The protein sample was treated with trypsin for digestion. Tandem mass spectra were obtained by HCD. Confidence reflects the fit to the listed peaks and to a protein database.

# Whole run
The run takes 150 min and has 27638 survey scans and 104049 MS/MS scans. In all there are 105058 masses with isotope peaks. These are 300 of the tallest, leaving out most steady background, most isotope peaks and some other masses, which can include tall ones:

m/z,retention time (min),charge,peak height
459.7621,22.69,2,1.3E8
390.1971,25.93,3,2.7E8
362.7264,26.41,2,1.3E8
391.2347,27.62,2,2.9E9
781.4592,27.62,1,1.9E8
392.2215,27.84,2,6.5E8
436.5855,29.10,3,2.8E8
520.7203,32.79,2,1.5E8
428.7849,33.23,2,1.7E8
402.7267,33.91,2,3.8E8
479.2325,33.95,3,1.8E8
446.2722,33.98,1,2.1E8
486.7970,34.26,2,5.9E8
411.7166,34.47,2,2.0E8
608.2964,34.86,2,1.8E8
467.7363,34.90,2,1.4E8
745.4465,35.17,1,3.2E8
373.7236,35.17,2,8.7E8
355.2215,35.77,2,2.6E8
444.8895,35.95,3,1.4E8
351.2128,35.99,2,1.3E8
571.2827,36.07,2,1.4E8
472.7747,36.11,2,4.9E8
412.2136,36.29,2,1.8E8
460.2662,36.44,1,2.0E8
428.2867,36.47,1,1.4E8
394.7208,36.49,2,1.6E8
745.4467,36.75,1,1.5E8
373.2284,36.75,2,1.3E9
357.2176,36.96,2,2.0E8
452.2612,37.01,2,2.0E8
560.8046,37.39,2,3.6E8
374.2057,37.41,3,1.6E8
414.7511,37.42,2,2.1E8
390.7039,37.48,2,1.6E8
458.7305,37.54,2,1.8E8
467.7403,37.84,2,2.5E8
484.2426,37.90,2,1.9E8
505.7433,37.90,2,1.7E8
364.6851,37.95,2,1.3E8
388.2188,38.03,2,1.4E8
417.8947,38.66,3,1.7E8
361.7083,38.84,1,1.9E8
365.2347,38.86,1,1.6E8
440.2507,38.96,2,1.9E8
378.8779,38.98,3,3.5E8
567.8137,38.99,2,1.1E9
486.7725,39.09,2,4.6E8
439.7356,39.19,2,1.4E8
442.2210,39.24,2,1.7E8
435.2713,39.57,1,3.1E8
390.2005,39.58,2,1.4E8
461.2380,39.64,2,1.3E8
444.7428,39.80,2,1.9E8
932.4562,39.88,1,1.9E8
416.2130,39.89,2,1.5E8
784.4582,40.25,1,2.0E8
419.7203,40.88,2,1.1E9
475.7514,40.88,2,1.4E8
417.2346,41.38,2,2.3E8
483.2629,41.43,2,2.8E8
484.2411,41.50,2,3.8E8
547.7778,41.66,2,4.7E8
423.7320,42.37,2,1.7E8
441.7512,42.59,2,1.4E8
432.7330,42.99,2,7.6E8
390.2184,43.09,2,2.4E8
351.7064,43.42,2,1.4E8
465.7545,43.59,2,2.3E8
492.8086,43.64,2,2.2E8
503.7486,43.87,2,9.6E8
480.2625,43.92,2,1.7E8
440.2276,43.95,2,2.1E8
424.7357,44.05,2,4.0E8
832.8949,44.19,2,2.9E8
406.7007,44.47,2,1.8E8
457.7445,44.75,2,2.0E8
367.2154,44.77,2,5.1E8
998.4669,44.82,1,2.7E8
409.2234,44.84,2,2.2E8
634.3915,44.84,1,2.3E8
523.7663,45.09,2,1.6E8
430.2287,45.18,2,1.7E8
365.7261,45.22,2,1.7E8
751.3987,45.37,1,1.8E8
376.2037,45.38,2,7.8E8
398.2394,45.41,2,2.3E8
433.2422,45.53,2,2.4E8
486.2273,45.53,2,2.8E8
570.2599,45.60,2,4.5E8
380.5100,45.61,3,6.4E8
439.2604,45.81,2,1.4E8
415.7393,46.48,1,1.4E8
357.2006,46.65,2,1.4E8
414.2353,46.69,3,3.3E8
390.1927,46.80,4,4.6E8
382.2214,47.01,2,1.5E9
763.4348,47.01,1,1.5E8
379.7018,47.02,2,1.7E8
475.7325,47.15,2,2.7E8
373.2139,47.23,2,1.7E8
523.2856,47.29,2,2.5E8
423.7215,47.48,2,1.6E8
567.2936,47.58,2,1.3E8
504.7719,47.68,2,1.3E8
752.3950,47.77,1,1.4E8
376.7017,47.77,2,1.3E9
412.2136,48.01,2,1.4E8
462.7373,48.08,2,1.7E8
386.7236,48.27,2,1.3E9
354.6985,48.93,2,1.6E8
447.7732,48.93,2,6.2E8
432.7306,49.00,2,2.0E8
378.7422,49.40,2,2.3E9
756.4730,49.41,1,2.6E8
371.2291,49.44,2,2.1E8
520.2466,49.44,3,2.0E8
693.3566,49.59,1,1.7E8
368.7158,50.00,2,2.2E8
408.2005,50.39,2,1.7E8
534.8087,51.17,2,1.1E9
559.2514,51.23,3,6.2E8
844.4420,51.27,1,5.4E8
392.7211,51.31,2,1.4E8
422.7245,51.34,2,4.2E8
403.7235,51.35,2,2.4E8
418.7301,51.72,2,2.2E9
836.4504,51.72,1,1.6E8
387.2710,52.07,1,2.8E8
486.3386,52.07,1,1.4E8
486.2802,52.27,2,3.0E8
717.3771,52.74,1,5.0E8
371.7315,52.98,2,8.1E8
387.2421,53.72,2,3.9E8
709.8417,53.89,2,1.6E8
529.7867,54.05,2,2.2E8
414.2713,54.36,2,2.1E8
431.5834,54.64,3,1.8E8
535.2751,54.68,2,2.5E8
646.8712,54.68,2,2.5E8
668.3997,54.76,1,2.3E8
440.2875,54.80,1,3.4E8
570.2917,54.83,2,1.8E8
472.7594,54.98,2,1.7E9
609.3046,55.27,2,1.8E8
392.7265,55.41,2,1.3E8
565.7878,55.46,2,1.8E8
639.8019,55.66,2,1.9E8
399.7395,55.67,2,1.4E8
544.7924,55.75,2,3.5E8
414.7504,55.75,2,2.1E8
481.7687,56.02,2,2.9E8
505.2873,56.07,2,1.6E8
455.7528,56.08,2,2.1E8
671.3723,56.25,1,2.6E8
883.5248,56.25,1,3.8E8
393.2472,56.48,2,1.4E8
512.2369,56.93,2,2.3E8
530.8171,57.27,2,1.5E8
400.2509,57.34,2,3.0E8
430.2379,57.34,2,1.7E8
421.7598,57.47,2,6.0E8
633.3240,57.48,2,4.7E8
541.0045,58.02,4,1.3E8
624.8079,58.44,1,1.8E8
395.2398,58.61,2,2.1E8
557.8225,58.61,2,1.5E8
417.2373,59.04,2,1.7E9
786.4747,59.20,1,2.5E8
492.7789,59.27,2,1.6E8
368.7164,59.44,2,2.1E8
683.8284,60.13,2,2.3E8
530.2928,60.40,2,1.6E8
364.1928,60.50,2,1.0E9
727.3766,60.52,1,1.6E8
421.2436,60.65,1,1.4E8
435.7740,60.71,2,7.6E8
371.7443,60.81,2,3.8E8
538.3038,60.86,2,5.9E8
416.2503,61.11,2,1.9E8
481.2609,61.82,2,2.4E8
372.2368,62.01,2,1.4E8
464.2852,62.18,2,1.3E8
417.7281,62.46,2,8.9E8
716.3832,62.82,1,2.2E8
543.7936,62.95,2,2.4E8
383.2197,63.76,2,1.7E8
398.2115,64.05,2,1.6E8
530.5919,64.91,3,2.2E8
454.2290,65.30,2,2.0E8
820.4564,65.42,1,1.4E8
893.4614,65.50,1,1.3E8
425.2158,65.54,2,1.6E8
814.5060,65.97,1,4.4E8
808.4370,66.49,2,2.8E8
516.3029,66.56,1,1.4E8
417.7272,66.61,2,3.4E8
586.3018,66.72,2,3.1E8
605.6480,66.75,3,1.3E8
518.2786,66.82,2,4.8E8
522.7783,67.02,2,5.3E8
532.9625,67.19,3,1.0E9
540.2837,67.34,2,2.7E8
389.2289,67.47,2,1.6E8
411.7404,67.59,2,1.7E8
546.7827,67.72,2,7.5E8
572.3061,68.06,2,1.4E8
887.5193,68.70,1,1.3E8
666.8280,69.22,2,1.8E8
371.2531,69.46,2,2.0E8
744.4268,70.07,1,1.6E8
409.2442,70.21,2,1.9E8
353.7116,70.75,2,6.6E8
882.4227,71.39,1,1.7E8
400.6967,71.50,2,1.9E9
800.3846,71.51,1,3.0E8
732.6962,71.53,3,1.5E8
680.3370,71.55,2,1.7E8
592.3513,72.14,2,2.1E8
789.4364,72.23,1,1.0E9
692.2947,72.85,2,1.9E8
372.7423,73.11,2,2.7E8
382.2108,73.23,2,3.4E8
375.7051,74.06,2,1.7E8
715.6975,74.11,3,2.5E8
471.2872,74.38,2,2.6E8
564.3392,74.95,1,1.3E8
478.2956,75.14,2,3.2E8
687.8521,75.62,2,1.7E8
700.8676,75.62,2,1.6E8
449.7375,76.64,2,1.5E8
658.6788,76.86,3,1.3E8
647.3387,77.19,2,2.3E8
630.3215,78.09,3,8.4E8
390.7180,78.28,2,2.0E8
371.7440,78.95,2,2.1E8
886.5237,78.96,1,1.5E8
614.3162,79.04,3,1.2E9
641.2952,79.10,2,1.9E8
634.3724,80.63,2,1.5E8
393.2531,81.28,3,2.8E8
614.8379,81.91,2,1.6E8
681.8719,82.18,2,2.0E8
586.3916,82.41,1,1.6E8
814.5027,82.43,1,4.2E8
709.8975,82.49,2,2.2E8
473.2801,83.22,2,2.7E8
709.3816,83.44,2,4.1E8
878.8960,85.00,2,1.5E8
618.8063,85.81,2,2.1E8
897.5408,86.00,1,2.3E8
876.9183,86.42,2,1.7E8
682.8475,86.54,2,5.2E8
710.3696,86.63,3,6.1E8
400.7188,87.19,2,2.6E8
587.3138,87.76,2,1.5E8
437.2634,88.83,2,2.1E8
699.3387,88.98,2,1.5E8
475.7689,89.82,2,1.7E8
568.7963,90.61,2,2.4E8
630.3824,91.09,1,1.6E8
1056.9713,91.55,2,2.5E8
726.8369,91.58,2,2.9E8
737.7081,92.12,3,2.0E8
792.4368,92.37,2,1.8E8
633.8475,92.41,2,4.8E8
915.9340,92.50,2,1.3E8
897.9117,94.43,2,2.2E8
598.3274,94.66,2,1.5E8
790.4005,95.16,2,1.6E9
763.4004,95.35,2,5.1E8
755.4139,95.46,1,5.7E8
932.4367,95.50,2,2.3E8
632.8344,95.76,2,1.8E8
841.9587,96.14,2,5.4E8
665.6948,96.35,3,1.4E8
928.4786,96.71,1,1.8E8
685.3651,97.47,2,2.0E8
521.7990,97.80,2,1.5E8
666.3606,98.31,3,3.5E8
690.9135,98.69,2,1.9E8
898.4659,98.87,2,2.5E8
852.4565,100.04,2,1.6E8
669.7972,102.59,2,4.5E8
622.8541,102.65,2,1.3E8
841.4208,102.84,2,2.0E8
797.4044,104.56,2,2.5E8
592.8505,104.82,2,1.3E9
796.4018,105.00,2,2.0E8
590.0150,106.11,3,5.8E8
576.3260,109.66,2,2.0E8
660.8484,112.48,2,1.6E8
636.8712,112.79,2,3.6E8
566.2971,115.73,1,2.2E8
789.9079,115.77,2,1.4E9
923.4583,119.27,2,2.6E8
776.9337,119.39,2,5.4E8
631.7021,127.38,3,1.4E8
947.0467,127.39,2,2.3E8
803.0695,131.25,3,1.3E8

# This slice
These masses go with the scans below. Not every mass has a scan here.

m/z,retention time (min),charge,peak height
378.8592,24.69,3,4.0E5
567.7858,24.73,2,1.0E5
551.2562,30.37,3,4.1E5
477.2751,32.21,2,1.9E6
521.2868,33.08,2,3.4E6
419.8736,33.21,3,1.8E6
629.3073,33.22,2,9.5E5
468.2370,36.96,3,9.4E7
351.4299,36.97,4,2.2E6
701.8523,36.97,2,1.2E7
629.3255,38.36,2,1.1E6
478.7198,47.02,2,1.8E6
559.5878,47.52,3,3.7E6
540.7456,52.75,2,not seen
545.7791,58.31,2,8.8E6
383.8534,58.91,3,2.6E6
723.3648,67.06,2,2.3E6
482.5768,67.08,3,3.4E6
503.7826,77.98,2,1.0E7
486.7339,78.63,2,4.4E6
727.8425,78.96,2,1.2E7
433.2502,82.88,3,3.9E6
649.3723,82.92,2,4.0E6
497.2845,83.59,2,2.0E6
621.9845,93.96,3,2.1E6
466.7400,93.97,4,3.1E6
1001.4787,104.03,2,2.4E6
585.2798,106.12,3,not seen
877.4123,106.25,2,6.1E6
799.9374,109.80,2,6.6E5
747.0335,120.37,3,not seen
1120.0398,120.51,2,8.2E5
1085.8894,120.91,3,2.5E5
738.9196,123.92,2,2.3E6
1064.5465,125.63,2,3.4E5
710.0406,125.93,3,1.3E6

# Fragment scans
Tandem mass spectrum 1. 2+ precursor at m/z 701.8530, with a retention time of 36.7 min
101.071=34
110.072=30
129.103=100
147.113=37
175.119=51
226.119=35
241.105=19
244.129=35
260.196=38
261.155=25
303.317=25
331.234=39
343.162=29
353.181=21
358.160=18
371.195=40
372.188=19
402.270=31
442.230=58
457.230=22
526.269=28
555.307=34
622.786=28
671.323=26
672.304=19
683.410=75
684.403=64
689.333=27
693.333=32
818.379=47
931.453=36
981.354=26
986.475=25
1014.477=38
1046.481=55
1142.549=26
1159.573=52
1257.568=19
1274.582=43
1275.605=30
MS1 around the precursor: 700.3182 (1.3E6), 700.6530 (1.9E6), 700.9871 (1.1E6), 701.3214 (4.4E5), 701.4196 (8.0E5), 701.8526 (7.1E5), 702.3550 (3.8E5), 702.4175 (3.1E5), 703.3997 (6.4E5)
Peak identities: y1 +K (147.113); y2 +N (261.155); y4 +HQ (526.269); y5 +Y (689.333); y6 +E (818.379); y7 +I (931.453); y8 +D (1046.481); y9 +I (1159.573); y10 +D (1274.582); b2 +KD (244.129); b8 (1014.477); b9 +Q (1142.549); y1-H2O (129.103); y3-NH3 (372.188); y5-NH3 (672.304); y7-H2O^2 (457.230); y10-NH3 (1257.568); b2-H2O (226.119); precursor-NH3^2 (693.333); int(DIE) (358.160); Imm-Q (101.071); Imm-H (110.072)
Leading candidate: KDIDIEYHQNK
Probability: 0.99
Runners-up: none

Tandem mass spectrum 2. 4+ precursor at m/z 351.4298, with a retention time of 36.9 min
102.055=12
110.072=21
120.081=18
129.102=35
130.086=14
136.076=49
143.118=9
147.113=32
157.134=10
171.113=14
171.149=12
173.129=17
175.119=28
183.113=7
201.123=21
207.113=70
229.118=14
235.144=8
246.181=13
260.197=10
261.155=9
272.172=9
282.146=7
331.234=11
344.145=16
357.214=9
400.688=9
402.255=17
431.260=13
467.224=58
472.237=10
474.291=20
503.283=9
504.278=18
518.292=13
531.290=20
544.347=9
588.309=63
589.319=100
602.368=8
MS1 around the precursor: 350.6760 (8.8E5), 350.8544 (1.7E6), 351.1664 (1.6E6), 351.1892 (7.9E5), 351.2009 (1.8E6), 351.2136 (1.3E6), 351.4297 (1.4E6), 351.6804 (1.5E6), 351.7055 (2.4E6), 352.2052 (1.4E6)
Peak identities: y1 +K (147.113); y2 +N (261.155); b3 +KDI (357.214); b4 +D (472.237); y1-H2O (129.102); y1-NH3 (130.086); y6-H2O^2 (400.688); Imm-E (102.055); Imm-H (110.072); Imm-Y (136.076)
Leading candidate: KDIDIEYHQNK
Probability: 0.90
Runners-up: none

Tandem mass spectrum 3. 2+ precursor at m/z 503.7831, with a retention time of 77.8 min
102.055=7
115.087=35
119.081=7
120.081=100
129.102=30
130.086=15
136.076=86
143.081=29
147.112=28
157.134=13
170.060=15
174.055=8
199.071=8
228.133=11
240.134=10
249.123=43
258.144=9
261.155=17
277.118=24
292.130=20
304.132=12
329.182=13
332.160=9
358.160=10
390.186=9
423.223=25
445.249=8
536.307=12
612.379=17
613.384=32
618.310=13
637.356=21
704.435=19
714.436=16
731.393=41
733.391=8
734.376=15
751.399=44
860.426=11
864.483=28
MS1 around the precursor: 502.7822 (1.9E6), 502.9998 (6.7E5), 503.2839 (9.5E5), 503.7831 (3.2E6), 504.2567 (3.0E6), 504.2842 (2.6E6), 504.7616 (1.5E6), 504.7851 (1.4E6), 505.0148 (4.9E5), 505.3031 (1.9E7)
Peak identities: y1 +K (147.112); y3 +FE (423.223); y4 +L (536.307); y5 +T (637.356); y6 +N (751.399); y7 +L (864.483); b2 +AA (143.081); y1-H2O (129.102); y1-NH3 (130.086); y2-H2O (258.144); y6-H2O (733.391); y6-NH3 (734.376); a2 (115.087); int(LN) (228.133); int(FE-CO) (249.123); int(FE) (277.118); int(LNT) (329.182); Imm-E (102.055); Imm-F (120.081)
Leading candidate: AALNTLFEK
Probability: 0.99
Runners-up: none

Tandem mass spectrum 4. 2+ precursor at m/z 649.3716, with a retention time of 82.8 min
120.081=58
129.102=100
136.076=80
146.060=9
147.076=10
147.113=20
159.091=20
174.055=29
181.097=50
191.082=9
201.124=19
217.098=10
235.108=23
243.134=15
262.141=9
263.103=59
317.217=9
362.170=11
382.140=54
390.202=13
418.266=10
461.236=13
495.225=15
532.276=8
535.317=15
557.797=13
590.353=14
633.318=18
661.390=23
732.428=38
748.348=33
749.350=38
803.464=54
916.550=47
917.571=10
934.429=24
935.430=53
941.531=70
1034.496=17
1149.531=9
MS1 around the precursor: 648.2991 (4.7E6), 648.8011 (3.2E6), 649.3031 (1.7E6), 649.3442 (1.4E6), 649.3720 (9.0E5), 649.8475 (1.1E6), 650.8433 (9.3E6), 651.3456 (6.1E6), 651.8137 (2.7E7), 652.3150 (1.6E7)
Peak identities: y1 +K (147.113); y2 +D (262.141); y8 (941.531); y9^2 +K (535.317); y1-H2O (129.102); a2 (201.124)
Leading candidate: DIKPENILLDK
Probability: 0.60
Runners-up: DLKPENILLDK, 0.25

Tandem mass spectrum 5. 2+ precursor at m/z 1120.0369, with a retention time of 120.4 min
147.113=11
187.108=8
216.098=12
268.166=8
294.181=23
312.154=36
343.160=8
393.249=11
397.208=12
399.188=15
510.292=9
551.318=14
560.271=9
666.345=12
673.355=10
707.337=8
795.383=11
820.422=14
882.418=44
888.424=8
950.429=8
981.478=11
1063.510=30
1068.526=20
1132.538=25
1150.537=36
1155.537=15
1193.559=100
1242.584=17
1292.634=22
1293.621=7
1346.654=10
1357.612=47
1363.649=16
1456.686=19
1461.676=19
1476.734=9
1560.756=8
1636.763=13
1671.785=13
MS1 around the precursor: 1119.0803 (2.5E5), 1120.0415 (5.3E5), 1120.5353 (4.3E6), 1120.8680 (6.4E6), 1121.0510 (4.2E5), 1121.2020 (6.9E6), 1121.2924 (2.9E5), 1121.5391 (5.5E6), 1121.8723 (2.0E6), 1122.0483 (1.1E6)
Peak identities: y9 (1193.559); y11 +AV (1363.649); y12 +L (1476.734); y13 +C[Carbamidomethyl] (1636.763)
Leading candidate: SSITDVC[Carbamidomethyl]LAVPVWYSEEQR
Probability: 0.90
Runners-up: none
Likely co-fragmented peptide: IPAVEYFGGESPVDVQSQVDSSSVSEDSAVFK, charge 3, m/z 1120.53; its peaks: y1 (147.113); y3 (393.249); y5 (551.318); y7 (795.383); y8 (882.418); y9 (981.478); b11 (1150.537); y11 (1155.537); b13 (1346.654); b14 (1461.676)

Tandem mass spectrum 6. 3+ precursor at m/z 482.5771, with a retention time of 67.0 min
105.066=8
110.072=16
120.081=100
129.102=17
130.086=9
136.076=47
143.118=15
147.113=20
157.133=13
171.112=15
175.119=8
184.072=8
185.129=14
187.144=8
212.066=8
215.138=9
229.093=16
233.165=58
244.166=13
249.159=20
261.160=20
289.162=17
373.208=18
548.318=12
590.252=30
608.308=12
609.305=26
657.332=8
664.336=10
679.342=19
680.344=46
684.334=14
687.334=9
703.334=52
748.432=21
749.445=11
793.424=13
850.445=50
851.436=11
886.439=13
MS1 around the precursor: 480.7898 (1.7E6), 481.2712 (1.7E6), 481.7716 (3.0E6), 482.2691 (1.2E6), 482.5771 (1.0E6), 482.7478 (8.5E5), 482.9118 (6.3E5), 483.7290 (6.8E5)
Peak identities: y1 +K (147.113); y3 +PE (373.208); y5 +FH (657.332); y7 +TQ (886.439); b2 +NN (229.093); y1-H2O (129.102); y1-NH3 (130.086); b2-NH3 (212.066); Imm-H (110.072); Imm-F (120.081)
Leading candidate: NNIFATQFHPEK
Probability: 0.90
Runners-up: none

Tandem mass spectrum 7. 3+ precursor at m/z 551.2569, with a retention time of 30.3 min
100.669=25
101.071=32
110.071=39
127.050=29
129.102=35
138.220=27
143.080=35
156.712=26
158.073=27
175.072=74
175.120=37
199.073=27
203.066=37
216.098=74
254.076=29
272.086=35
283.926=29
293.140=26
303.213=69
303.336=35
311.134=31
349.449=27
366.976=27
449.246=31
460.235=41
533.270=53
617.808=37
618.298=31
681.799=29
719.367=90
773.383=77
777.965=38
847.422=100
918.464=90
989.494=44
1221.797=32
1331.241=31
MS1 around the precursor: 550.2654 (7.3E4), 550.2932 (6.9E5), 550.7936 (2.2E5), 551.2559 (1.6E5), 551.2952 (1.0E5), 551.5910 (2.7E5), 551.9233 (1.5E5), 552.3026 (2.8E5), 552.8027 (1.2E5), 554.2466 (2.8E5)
Peak identities: y1 +R (175.120); y2 +K (303.213); y4 +DD (533.270); y6 +SV (719.367); y8 +GA (847.422); y9 +A (918.464); y10 +A (989.494); y13^2 +SSA (617.808); b2 +DS (203.066); y7-NH3 (773.383); b3-H2O (272.086); a2 (175.072); int(AA) (143.080); int(SQ) (216.098); Imm-Q (101.071)
Leading candidate: DSSQSSAAAGASVDDKR
Probability: 0.99
Runners-up: none

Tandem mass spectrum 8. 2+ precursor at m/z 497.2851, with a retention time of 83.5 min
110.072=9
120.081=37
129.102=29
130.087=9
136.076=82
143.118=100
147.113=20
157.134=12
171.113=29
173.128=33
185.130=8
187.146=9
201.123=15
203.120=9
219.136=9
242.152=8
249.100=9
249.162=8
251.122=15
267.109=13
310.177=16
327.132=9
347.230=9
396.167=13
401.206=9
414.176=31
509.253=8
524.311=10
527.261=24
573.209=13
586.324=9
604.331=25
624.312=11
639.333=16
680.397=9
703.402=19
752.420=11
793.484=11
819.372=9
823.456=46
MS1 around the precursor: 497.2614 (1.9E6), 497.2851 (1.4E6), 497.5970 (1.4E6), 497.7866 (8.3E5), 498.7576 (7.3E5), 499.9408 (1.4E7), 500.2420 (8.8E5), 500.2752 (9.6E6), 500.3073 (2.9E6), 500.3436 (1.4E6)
Peak identities: y1 +K (147.113); y2 +Y (310.177); y4 +TL (524.311); y5 +D (639.333); y6 +L (752.420); y7 +A (823.456); b2 +GI (171.113); b3 +A (242.152); y1-H2O (129.102); y1-NH3 (130.087); a2 (143.118); int(IA-CO) (157.134); int(IA) (185.130); int(ALDT) (401.206); Imm-Y (136.076)
Leading candidate: GIALDTLYK
Probability: 0.99
Runners-up: none

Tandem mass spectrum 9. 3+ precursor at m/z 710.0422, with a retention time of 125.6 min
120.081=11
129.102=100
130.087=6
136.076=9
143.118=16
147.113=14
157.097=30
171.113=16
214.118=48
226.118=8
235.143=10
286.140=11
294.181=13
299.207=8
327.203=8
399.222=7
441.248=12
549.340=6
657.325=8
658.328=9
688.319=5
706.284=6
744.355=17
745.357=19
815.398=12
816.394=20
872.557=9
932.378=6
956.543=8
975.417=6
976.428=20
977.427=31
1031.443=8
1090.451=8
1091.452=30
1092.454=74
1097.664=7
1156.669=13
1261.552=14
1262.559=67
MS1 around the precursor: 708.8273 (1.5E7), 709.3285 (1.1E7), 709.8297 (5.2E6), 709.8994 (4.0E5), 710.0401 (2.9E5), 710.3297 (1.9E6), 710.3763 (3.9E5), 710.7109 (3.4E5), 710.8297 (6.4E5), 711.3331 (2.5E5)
Peak identities: y8 (872.557); y10 +PQ (1097.664); y10^2 (549.340); b5 (706.284); b7 +PE (932.378); b8 +V (1031.443); Imm-F (120.081); Imm-Y (136.076)
Leading candidate: FHEEYPEVPQAILSSLLR
Probability: 0.60
Runners-up: none

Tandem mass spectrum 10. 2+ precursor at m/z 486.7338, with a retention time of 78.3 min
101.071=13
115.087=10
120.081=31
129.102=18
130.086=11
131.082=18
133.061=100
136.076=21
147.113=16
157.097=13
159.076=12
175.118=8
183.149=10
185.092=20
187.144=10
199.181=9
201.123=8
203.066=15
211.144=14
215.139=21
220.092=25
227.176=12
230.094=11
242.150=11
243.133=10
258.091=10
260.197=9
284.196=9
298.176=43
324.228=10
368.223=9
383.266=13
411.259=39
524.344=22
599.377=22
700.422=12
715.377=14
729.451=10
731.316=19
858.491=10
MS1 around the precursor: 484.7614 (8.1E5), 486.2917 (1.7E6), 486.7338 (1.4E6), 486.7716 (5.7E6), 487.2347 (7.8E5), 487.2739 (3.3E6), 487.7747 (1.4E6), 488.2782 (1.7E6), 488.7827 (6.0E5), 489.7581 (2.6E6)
Peak identities: y1 +R (175.118); y5 (731.316); b2 +LQ (242.150); Imm-Q (101.071); Imm-F (120.081); Imm-Y (136.076)
Leading candidate: LQFDMYR
Probability: 0.65
Runners-up: none

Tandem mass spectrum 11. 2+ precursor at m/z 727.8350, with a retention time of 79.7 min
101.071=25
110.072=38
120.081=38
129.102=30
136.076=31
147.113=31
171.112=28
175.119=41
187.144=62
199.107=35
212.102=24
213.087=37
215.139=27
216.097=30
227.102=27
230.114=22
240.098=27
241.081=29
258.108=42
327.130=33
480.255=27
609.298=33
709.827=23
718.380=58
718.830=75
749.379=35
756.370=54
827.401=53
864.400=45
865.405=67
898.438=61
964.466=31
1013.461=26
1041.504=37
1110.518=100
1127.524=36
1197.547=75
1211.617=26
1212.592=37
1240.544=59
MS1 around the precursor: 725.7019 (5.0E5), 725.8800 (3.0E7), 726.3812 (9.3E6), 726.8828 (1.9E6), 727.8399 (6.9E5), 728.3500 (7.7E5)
Peak identities: y1 +R (175.119); y4 +TGF (480.255); y5 +E (609.298); y6 +F (756.370); y7 +A (827.401); y8 +A (898.438); y9 +D (1013.461); y10 +P (1110.518); y11 +S (1197.547); b2 +QE (258.108); b2-H2O (240.098); b2-NH3 (241.081); b3-H2O (327.130); a1 (101.071); a2 (230.114); precursor-H2O^2 (718.830); int(PD) (213.087); Imm-F (120.081)
Leading candidate: QESPDAAFETGFR
Probability: 0.99
Runners-up: none

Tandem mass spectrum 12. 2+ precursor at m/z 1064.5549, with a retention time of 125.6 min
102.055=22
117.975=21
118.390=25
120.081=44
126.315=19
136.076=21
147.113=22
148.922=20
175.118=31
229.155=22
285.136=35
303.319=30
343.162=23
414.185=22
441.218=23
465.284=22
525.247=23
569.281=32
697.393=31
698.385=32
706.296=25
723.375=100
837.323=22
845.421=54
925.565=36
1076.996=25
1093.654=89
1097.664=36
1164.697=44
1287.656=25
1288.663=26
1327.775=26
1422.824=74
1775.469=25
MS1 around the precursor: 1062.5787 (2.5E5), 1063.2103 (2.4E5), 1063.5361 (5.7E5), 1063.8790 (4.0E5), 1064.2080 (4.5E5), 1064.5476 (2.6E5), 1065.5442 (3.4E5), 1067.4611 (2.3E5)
Peak identities: y1 +R (175.118); y10 (1097.664); y13 +PEV (1422.824); b2 +FH (285.136); b3 +E (414.185); b5 +EY (706.296); Imm-E (102.055); Imm-F (120.081); Imm-Y (136.076)
Leading candidate: FHEEYPEVPQAILSSLLR
Probability: 0.90
Runners-up: none

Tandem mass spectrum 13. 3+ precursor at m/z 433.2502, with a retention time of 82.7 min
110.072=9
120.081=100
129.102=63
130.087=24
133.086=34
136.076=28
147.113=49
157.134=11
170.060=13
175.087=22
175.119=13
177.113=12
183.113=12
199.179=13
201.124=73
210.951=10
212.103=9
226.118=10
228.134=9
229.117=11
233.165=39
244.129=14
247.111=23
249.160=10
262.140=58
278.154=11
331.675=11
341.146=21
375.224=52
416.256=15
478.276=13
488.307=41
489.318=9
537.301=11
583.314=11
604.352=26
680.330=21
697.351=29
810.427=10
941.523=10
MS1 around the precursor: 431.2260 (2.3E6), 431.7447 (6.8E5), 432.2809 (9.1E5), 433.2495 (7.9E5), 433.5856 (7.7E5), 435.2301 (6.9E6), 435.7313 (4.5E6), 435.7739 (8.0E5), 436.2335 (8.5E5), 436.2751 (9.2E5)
Peak identities: y1 +K (147.113); y2 +D (262.140); y3 +L (375.224); y4 +L (488.307); y8 (941.523); b2 +DI (229.117); b5 +KPE (583.314); b6 +N (697.351); b7 +I (810.427); y1-H2O (129.102); y1-NH3 (130.087); y2-H2O (244.129); b6-NH3 (680.330); a2 (201.124); int(NI) (228.134); int(PEN) (341.146)
Leading candidate: DIKPENILLDK
Probability: 0.70
Runners-up: DLKPENILLDK, 0.30

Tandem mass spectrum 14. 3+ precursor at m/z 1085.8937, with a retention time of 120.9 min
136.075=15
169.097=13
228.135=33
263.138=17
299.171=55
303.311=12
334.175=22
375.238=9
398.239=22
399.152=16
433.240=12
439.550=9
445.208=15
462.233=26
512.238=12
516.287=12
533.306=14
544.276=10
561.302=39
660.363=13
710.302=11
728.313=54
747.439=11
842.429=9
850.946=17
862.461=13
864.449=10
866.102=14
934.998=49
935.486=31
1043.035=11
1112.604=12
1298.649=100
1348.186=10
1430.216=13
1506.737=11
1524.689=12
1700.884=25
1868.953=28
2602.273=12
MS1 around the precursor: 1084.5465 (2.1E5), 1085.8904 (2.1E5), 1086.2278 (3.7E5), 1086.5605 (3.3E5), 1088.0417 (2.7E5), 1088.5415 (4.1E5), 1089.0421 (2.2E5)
Peak identities: y3 +LSR (375.238); y7 (747.439); y8 +D (862.461); y10 +HL (1112.604); y16 (1700.884); y16^2 (850.946); y18 +PA (1868.953); y18^2 (934.998); y20^2 +TD (1043.035); y25^2 (1298.649); y26^2 +V (1348.186); b2 +VQ (228.135); b3 +A (299.171); b4 +V (398.239); b5 +Y (561.302); b6 +V (660.363); y16-NH3^2 (842.429); b5-NH3 (544.276); a5 (533.306); int(PA) (169.097); int(VY) (263.138); int(AVY) (334.175); int(PADD) (399.152); int(QAVY) (462.233); int(PADDL) (512.238); Imm-Y (136.075)
Leading candidate: VQAVYVPADDLTDPAPATTFAHLDATTVLSR
Probability: 0.90
Runners-up: none

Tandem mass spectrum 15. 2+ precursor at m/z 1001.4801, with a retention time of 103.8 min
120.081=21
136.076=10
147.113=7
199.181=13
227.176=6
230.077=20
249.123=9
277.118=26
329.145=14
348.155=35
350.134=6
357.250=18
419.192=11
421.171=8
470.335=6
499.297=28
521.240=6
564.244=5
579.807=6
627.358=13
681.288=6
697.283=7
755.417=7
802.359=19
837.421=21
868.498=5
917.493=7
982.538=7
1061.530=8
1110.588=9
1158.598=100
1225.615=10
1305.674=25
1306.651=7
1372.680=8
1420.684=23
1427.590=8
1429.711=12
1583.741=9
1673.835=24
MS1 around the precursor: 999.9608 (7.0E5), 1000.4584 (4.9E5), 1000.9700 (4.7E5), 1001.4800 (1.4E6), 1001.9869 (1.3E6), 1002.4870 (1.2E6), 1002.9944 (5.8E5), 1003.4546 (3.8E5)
Peak identities: y1 +K (147.113); y3 +PL (357.250); y4 +L (470.335); y9 (917.493); y12 +PGS (1158.598); y12^2 (579.807); y13 +F (1305.674); y14 +D (1420.684); y15 +Y (1583.741); b2 +FE (277.118); b3 +A (348.155); b4 +A (419.192); b6 +YD (697.283); b5-H2O (564.244); a2 (249.123); int(AYD) (350.134); int(AAYD) (421.171); Imm-F (120.081); Imm-Y (136.076)
Leading candidate: FEAAYDFPGSGSSSELPLK
Probability: 0.99
Runners-up: none

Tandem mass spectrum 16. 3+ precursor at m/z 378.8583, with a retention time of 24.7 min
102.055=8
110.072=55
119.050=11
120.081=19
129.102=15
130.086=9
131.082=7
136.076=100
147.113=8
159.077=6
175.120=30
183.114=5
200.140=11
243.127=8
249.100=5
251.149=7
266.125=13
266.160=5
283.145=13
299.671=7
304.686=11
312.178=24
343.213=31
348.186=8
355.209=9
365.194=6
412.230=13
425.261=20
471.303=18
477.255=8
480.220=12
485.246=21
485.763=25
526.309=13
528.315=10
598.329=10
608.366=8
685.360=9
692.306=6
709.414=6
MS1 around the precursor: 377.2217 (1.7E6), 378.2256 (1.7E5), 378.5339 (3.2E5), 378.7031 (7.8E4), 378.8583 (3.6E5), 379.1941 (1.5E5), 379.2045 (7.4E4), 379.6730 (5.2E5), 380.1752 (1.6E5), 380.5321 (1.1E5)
Peak identities: y1 +R (175.120); y2 +H (312.178); y3 +L (425.261); y4 +T (526.309); b2 +HQ (266.125); b3 +V (365.194); b4 +D (480.220); b2-NH3 (249.100); b6-H2O (692.306); Imm-E (102.055); Imm-H (110.072)
Leading candidate: HQVDETLHR
Probability: 0.99
Runners-up: none

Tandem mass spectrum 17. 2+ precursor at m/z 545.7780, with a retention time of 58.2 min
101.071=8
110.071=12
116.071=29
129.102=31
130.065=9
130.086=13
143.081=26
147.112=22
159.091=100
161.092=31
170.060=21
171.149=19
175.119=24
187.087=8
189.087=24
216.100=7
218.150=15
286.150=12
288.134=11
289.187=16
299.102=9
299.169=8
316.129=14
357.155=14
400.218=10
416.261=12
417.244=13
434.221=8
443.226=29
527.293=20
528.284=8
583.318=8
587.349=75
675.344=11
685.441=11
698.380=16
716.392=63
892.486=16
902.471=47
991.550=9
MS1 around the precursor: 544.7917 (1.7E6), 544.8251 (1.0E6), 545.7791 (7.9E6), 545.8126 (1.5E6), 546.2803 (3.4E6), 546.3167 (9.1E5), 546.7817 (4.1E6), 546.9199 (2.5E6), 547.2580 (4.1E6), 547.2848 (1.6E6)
Peak identities: y1 +K (147.112); y2 +A (218.150); y3 +A (289.187); y4 +Q (417.244); y6 +GI (587.349); y7 +E (716.392); y8 +W (902.471); b2 +ST (189.087); y1-H2O (129.102); y1-NH3 (130.086); y4-NH3 (400.218); y7-H2O (698.380); y8-NH3^2 (443.226); b3-H2O (357.155); a2 (161.092); int(AA) (143.081); int(TW) (288.134); int(GIQ) (299.169); int(WE) (316.129); Imm-Q (101.071); Imm-W (159.091)
Leading candidate: STWEGIQAAK
Probability: 0.99
Runners-up: none

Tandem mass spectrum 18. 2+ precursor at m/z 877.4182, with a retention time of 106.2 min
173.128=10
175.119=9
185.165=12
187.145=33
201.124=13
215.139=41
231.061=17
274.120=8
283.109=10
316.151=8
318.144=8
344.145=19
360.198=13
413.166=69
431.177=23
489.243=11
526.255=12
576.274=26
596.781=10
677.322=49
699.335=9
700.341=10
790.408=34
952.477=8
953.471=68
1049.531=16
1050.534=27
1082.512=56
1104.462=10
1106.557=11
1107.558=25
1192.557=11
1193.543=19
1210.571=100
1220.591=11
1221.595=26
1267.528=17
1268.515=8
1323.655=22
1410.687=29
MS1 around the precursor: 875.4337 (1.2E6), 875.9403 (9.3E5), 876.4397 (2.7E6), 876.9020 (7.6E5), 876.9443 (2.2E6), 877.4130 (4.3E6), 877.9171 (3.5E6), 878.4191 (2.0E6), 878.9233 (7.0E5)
Peak identities: y1 +R (175.119); y3 +AN (360.198); y4 +E (489.243); y5 +S (576.274); y6 +T (677.322); y7 +L (790.408); y8 +Y (953.471); y9 +E (1082.512); y10 +Q (1210.571); y11 +I (1323.655); y12 +S (1410.687); b2 +DD (231.061); b3 +I (344.145); b4 +S (431.177); y10-H2O (1192.557); y10-NH3 (1193.543); y10-H2O^2 (596.781); b4-H2O (413.166); b5-H2O (526.255); a3 (316.151); int(IS-CO) (173.128); int(LT-CO) (187.145); int(IS) (201.124); int(LT) (215.139)
Leading candidate: DDISIQEYLTSEANR
Probability: 0.99
Runners-up: none

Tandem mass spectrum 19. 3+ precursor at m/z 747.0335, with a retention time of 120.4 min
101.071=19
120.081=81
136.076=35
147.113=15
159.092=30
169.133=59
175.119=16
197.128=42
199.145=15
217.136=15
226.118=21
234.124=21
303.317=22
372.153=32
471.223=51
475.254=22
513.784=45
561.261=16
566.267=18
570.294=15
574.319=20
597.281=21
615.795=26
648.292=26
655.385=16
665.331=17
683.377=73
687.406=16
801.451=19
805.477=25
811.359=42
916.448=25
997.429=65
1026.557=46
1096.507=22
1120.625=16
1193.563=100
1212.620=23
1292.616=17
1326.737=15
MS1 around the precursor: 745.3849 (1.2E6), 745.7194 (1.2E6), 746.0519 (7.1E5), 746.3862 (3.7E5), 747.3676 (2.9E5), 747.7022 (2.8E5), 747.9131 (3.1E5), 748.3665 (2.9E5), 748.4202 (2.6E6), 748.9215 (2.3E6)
Peak identities: y1 +R (175.119); y4 +EEQ (561.261); y5 +S (648.292); y6 +Y (811.359); y7 +W (997.429); y8 +V (1096.507); y9 +P (1193.563); y9^2 (597.281); y10 +V (1292.616); Imm-Q (101.071); Imm-Y (136.076); Imm-W (159.092)
Leading candidate: SSITDVC[Carbamidomethyl]LAVPVWYSEEQR
Probability: 0.90
Runners-up: none

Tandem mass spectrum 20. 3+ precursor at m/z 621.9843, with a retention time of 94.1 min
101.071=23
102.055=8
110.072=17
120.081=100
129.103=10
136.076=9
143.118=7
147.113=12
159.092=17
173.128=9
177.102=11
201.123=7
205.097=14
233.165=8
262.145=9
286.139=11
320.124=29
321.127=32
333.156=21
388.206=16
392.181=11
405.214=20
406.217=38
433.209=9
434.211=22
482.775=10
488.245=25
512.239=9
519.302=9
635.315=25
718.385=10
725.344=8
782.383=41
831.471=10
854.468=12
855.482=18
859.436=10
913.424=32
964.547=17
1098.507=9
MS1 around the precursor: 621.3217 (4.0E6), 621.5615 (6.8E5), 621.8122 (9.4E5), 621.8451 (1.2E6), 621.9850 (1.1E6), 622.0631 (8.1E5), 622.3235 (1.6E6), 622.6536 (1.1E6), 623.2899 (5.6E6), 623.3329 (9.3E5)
Peak identities: y1 +K (147.113); y2 +D (262.145); y8 (964.547); y8^2 (482.775); b2 +FG (205.097); b15^2 (859.436); y1-H2O (129.103); a2 (177.102); Imm-E (102.055); Imm-H (110.072); Imm-F (120.081); Imm-W (159.092)
Leading candidate: FGWDTHGVPIEHIIDK
Probability: 0.90
Runners-up: none

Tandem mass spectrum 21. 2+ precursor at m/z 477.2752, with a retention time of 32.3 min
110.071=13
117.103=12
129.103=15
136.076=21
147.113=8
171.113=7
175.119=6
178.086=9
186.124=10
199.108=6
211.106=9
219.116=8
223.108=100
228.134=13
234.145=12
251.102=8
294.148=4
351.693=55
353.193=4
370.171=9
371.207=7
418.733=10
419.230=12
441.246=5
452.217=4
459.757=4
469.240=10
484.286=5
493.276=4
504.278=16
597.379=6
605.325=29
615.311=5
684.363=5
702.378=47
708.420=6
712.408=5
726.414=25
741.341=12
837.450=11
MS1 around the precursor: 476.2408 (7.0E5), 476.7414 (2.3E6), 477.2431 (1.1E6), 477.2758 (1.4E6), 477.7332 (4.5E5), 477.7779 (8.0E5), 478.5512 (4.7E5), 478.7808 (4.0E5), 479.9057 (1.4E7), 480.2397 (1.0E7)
Peak identities: y1 +K (147.113); y2 +S (234.145); y3 +H (371.207); y4 +L (484.286); y5 +L (597.379); y6 +E (726.414); b2 +VQ (228.134); y1-H2O (129.103); y3-H2O (353.193); y7-NH3 (837.450); y7-H2O^2 (418.733); y7-NH3^2 (419.230); b2-NH3 (211.106); int(ELLH) (493.276); Imm-H (110.071)
Leading candidate: VQELLHSK
Probability: 0.99
Runners-up: none

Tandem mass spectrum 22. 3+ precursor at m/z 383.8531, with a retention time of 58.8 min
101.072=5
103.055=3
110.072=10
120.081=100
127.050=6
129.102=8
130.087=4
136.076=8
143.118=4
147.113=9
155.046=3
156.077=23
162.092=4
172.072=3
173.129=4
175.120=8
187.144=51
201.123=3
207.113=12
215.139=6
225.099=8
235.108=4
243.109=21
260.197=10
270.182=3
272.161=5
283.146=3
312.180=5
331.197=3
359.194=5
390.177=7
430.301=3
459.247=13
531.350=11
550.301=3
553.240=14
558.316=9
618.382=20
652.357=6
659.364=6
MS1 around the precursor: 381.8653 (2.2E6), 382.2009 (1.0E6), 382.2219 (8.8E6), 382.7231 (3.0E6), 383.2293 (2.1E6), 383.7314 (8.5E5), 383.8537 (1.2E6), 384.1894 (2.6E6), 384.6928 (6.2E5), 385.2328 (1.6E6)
Peak identities: y1 +R (175.120); y2 +H (312.180); y3 +F (459.247); y4 +V (558.316); y5 +T (659.364); b2 +GN (172.072); b2-NH3 (155.046); Imm-H (110.072); Imm-F (120.081)
Leading candidate: GNGDFTVFHR
Probability: 0.95
Runners-up: none

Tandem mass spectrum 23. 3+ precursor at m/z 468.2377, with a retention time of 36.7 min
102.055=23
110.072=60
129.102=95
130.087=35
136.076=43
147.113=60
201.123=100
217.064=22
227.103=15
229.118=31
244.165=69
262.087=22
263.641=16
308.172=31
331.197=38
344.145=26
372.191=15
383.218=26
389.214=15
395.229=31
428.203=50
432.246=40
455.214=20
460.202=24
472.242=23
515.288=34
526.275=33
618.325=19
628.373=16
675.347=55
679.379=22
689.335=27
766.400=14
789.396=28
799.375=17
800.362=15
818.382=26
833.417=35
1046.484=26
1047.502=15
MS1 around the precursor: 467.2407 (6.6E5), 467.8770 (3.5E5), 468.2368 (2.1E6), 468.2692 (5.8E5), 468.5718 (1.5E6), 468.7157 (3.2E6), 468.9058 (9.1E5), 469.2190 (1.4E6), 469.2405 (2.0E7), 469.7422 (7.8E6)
Same neutral mass as scan 1, at another charge and at about the same time. Shared peaks include scan 1's y1, y4, y5, y6 and y8.
Peak identities: y1 +K (147.113); y3 +QN (389.214); y4 +H (526.275); y4^2 (263.641); y5 +Y (689.335); y6 +E (818.382); y8 +DI (1046.484); b4 (472.242); y1-H2O (129.102); y1-NH3 (130.087); y3-NH3 (372.191); y6-H2O (800.362); b2-NH3 (227.103); b4-NH3 (455.214); int(DID) (344.145); Imm-E (102.055); Imm-H (110.072); Imm-Y (136.076)
Leading candidate: KDIDIEYHQNK
Probability: 0.99
Runners-up: none

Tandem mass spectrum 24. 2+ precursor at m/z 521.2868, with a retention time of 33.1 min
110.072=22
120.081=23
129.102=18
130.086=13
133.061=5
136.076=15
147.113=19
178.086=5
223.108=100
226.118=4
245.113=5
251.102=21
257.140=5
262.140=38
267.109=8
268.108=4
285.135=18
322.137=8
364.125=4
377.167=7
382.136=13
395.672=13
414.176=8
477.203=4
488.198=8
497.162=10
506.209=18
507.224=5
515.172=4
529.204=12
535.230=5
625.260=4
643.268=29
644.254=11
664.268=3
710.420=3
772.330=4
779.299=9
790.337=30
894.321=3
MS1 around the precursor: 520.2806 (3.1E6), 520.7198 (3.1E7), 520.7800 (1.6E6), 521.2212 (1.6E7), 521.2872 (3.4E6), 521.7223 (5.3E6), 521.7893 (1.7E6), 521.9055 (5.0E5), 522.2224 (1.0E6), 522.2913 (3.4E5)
Peak identities: nothing assigned
Leading candidate: none found

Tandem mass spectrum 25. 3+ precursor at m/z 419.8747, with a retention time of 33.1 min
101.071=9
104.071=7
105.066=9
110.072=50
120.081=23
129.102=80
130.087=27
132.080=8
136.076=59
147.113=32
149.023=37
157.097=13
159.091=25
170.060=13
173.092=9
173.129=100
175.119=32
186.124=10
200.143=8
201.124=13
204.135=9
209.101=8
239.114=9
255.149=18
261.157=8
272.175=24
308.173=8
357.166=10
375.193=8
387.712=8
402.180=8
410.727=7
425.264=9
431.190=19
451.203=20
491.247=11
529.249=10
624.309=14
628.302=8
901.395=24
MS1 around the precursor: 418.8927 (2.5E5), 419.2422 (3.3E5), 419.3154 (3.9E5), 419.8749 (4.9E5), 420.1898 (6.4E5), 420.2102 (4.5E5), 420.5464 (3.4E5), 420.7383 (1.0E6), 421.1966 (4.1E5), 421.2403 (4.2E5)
Peak identities: y1 +K (147.113); y5 (491.247); y6 +H (628.302); y9 +SDA (901.395); y9^2 (451.203); y11^2 +GV (529.249); b2 +SI (201.124); y1-H2O (129.102); y1-NH3 (130.087); a2 (173.129); Imm-H (110.072)
Leading candidate: SIGVSDAHAASDK
Probability: 0.90
Runners-up: none

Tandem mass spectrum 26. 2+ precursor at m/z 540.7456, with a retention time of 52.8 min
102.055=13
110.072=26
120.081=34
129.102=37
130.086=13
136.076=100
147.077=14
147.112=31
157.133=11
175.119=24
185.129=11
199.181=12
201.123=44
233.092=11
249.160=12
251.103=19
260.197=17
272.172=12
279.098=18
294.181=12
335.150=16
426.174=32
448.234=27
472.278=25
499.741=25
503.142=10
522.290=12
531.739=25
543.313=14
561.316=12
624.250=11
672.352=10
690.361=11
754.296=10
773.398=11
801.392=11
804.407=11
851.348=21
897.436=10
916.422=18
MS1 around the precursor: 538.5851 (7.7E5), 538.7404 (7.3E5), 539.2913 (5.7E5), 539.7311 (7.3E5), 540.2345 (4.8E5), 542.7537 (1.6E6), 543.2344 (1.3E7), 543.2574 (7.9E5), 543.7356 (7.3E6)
Peak identities: y1 +K (147.112); y2 +L (260.197); y4 +PD (472.278); y5 +A (543.313); y6 +E (672.352); y7 +E (801.392); y8 +D (916.422); b2 +YD (279.098); y1-H2O (129.102); y1-NH3 (130.086); a2 (251.103); precursor-NH3^2 (531.739); Imm-E (102.055); Imm-Y (136.076)
Leading candidate: YDEEAPDLK as its M+1 isotope
Probability: 0.90
Runners-up: none

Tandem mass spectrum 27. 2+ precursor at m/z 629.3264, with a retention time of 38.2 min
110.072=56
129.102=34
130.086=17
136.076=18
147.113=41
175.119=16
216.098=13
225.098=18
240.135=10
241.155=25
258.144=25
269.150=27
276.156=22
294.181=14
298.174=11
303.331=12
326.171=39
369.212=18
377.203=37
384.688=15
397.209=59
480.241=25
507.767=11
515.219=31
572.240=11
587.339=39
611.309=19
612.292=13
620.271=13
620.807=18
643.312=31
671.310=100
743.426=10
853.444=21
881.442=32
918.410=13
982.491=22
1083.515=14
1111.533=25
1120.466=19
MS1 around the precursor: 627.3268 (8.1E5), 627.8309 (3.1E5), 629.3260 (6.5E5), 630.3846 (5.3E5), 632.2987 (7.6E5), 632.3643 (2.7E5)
Peak identities: y1 +K (147.113); y2 +E (276.156); y3 +T (377.203); y5 +PL (587.339); y7 +GV (743.426); b4 (515.219); b5 +G (572.240); b6 +V (671.310); b7^2 +P (384.688); b8 +L (881.442); b9 +T (982.491); b10 +E (1111.533); y1-H2O (129.102); y1-NH3 (130.086); y2-H2O (258.144); y10-H2O (1083.515); a6 (643.312); precursor-NH3^2 (620.807)
Leading candidate: RNEDGVPLTEK
Probability: 0.99
Runners-up: none

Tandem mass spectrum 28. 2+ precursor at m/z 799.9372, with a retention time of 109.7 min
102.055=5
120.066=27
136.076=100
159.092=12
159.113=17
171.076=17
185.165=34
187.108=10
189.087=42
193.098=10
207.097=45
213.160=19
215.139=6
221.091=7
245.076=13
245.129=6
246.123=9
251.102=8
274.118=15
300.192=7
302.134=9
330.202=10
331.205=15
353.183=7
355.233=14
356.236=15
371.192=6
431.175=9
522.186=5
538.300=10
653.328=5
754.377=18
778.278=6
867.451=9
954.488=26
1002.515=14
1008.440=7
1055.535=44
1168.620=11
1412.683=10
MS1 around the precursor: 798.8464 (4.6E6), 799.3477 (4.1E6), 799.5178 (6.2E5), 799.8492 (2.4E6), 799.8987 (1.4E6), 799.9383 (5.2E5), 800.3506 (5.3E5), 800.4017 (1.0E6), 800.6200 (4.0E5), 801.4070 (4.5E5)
Peak identities: y10 (1002.515); b3 +EIQ (371.192); b3-H2O (353.183); a1 (102.055); a2 (215.139)
Leading candidate: EIQLLGAEDAAEVLK
Probability: 0.50
Runners-up: none

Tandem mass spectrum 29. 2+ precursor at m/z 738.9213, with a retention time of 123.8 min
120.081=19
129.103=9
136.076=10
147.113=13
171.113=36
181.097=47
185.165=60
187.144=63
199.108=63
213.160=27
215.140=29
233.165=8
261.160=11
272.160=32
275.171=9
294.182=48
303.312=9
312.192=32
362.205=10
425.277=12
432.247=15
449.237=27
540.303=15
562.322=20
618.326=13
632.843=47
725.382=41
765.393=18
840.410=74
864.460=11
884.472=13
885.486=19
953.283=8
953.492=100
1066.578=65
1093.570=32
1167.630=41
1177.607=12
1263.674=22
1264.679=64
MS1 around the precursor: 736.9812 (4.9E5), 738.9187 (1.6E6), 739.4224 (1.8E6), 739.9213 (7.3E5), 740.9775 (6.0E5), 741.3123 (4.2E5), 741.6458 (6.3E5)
Peak identities: y1 +K (147.113); y3 +GA (275.171); y4 +S (362.205); y5 +S (449.237); y6 +L (562.322); y7 +Y (725.382); y8 +D (840.410); y9 +L (953.492); y10 +I (1066.578); y11 +T (1167.630); y12 +P (1264.679); y12^2 (632.843); b2 +VL (213.160); y1-H2O (129.103); a2 (185.165); int(PT-CO) (171.113); int(PT-H2O) (181.097); int(TI-CO) (187.144); int(PT) (199.108); int(TI) (215.140); int(LPT-H2O) (294.182); int(LPT) (312.192); int(LPTI) (425.277); int(PTILD) (540.303); Imm-Y (136.076)
Leading candidate: VLPTILDYLSSGAK
Probability: 0.99
Runners-up: none

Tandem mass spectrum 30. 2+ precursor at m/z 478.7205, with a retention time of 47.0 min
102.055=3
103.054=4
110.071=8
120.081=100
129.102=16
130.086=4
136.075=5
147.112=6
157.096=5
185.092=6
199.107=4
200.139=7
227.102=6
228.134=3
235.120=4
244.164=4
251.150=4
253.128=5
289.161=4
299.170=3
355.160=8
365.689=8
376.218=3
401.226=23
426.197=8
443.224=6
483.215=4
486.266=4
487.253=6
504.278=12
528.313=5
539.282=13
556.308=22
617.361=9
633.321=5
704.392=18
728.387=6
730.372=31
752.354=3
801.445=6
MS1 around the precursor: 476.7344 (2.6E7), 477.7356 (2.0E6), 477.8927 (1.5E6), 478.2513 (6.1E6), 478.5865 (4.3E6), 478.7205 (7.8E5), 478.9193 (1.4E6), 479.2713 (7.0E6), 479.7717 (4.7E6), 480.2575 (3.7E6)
Peak identities: b2 +HL (251.150); b7 (752.354); Imm-E (102.055); Imm-H (110.071)
Leading candidate: HLEGISDAD
Probability: 0.30
Runners-up: TDSYNQTK, 0.05

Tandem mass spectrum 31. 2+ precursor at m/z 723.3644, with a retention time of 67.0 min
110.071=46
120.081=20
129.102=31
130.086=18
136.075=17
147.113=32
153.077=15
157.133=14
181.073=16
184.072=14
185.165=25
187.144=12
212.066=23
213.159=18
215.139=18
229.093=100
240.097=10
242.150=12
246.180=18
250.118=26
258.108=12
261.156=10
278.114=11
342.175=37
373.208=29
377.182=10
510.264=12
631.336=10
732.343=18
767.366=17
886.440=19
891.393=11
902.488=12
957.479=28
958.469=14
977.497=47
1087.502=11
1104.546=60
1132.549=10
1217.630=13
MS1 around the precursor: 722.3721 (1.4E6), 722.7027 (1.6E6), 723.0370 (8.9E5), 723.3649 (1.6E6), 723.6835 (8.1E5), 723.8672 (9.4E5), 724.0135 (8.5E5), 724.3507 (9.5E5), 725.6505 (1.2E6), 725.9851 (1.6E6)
The same neutral mass as scan 6, in a different charge state and at about the same time. Shared peaks include scan 6's b2, y1, y3 and y7.
Peak identities: y1 +K (147.113); y3 +PE (373.208); y4 +H (510.264); y7 +TQF (886.440); y8 +A (957.479); y9 +F (1104.546); y10 +I (1217.630); b2 +NN (229.093); b3 +I (342.175); y1-H2O (129.102); y1-NH3 (130.086); b2-NH3 (212.066); int(TQF) (377.182); Imm-H (110.071); Imm-F (120.081)
Leading candidate: NNIFATQFHPEK
Probability: 0.99
Runners-up: none

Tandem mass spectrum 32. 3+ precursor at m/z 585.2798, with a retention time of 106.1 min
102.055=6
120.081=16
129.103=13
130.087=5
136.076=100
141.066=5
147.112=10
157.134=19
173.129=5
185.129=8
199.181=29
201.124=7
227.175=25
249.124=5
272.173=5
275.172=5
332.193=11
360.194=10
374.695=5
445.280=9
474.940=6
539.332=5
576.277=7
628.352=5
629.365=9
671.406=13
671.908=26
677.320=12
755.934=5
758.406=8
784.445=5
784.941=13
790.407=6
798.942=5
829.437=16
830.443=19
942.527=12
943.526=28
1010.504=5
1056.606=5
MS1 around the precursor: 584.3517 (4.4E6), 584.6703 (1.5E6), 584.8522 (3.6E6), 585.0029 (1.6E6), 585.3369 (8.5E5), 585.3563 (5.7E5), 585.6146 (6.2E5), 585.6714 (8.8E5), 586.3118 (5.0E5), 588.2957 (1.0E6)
The same neutral mass as scan 18, at another charge and at about the same time. Shared peaks include that scan's y3, y5, y6 and y7.
Peak identities: y3 +ANR (360.194); y5 +SE (576.277); y6 +T (677.320); y7 +L (790.407); Imm-E (102.055); Imm-Y (136.076)
Leading candidate: DDISIQEYLTSEANR
Probability: 0.90
Runners-up: none

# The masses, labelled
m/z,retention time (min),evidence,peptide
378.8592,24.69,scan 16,HQVDETLHR
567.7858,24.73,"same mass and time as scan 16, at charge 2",HQVDETLHR
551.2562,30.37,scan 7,DSSQSSAAAGASVDDKR
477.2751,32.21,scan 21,VQELLHSK
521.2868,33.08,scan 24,no label
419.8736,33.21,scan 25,SIGVSDAHAASDK
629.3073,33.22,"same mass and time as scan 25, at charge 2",SIGVSDAHAASDK
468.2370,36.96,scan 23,KDIDIEYHQNK
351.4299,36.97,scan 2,KDIDIEYHQNK
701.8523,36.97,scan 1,KDIDIEYHQNK
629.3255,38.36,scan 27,RNEDGVPLTEK
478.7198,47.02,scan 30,HLEGISDAD (only a guess)
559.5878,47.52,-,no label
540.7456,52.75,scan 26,YDEEAPDLK as its M+1 isotope
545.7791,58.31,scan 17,STWEGIQAAK
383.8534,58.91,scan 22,GNGDFTVFHR
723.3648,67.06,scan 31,NNIFATQFHPEK
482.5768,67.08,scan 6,NNIFATQFHPEK
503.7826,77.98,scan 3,AALNTLFEK
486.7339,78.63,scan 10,LQFDMYR (uncertain)
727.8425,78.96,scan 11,QESPDAAFETGFR
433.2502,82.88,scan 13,DIKPENILLDK (I or L uncertain)
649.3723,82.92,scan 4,DIKPENILLDK (I or L uncertain)
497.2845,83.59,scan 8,GIALDTLYK
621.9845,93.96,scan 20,FGWDTHGVPIEHIIDK
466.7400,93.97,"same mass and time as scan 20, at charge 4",FGWDTHGVPIEHIIDK
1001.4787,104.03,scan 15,FEAAYDFPGSGSSSELPLK
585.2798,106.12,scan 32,DDISIQEYLTSEANR
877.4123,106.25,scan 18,DDISIQEYLTSEANR
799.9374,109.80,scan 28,EIQLLGAEDAAEVLK (only a guess)
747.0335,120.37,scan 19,SSITDVC[Carbamidomethyl]LAVPVWYSEEQR
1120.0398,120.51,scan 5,SSITDVC[Carbamidomethyl]LAVPVWYSEEQR
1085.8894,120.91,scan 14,VQAVYVPADDLTDPAPATTFAHLDATTVLSR
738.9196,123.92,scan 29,VLPTILDYLSSGAK
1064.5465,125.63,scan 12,FHEEYPEVPQAILSSLLR
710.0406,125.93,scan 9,FHEEYPEVPQAILSSLLR (uncertain)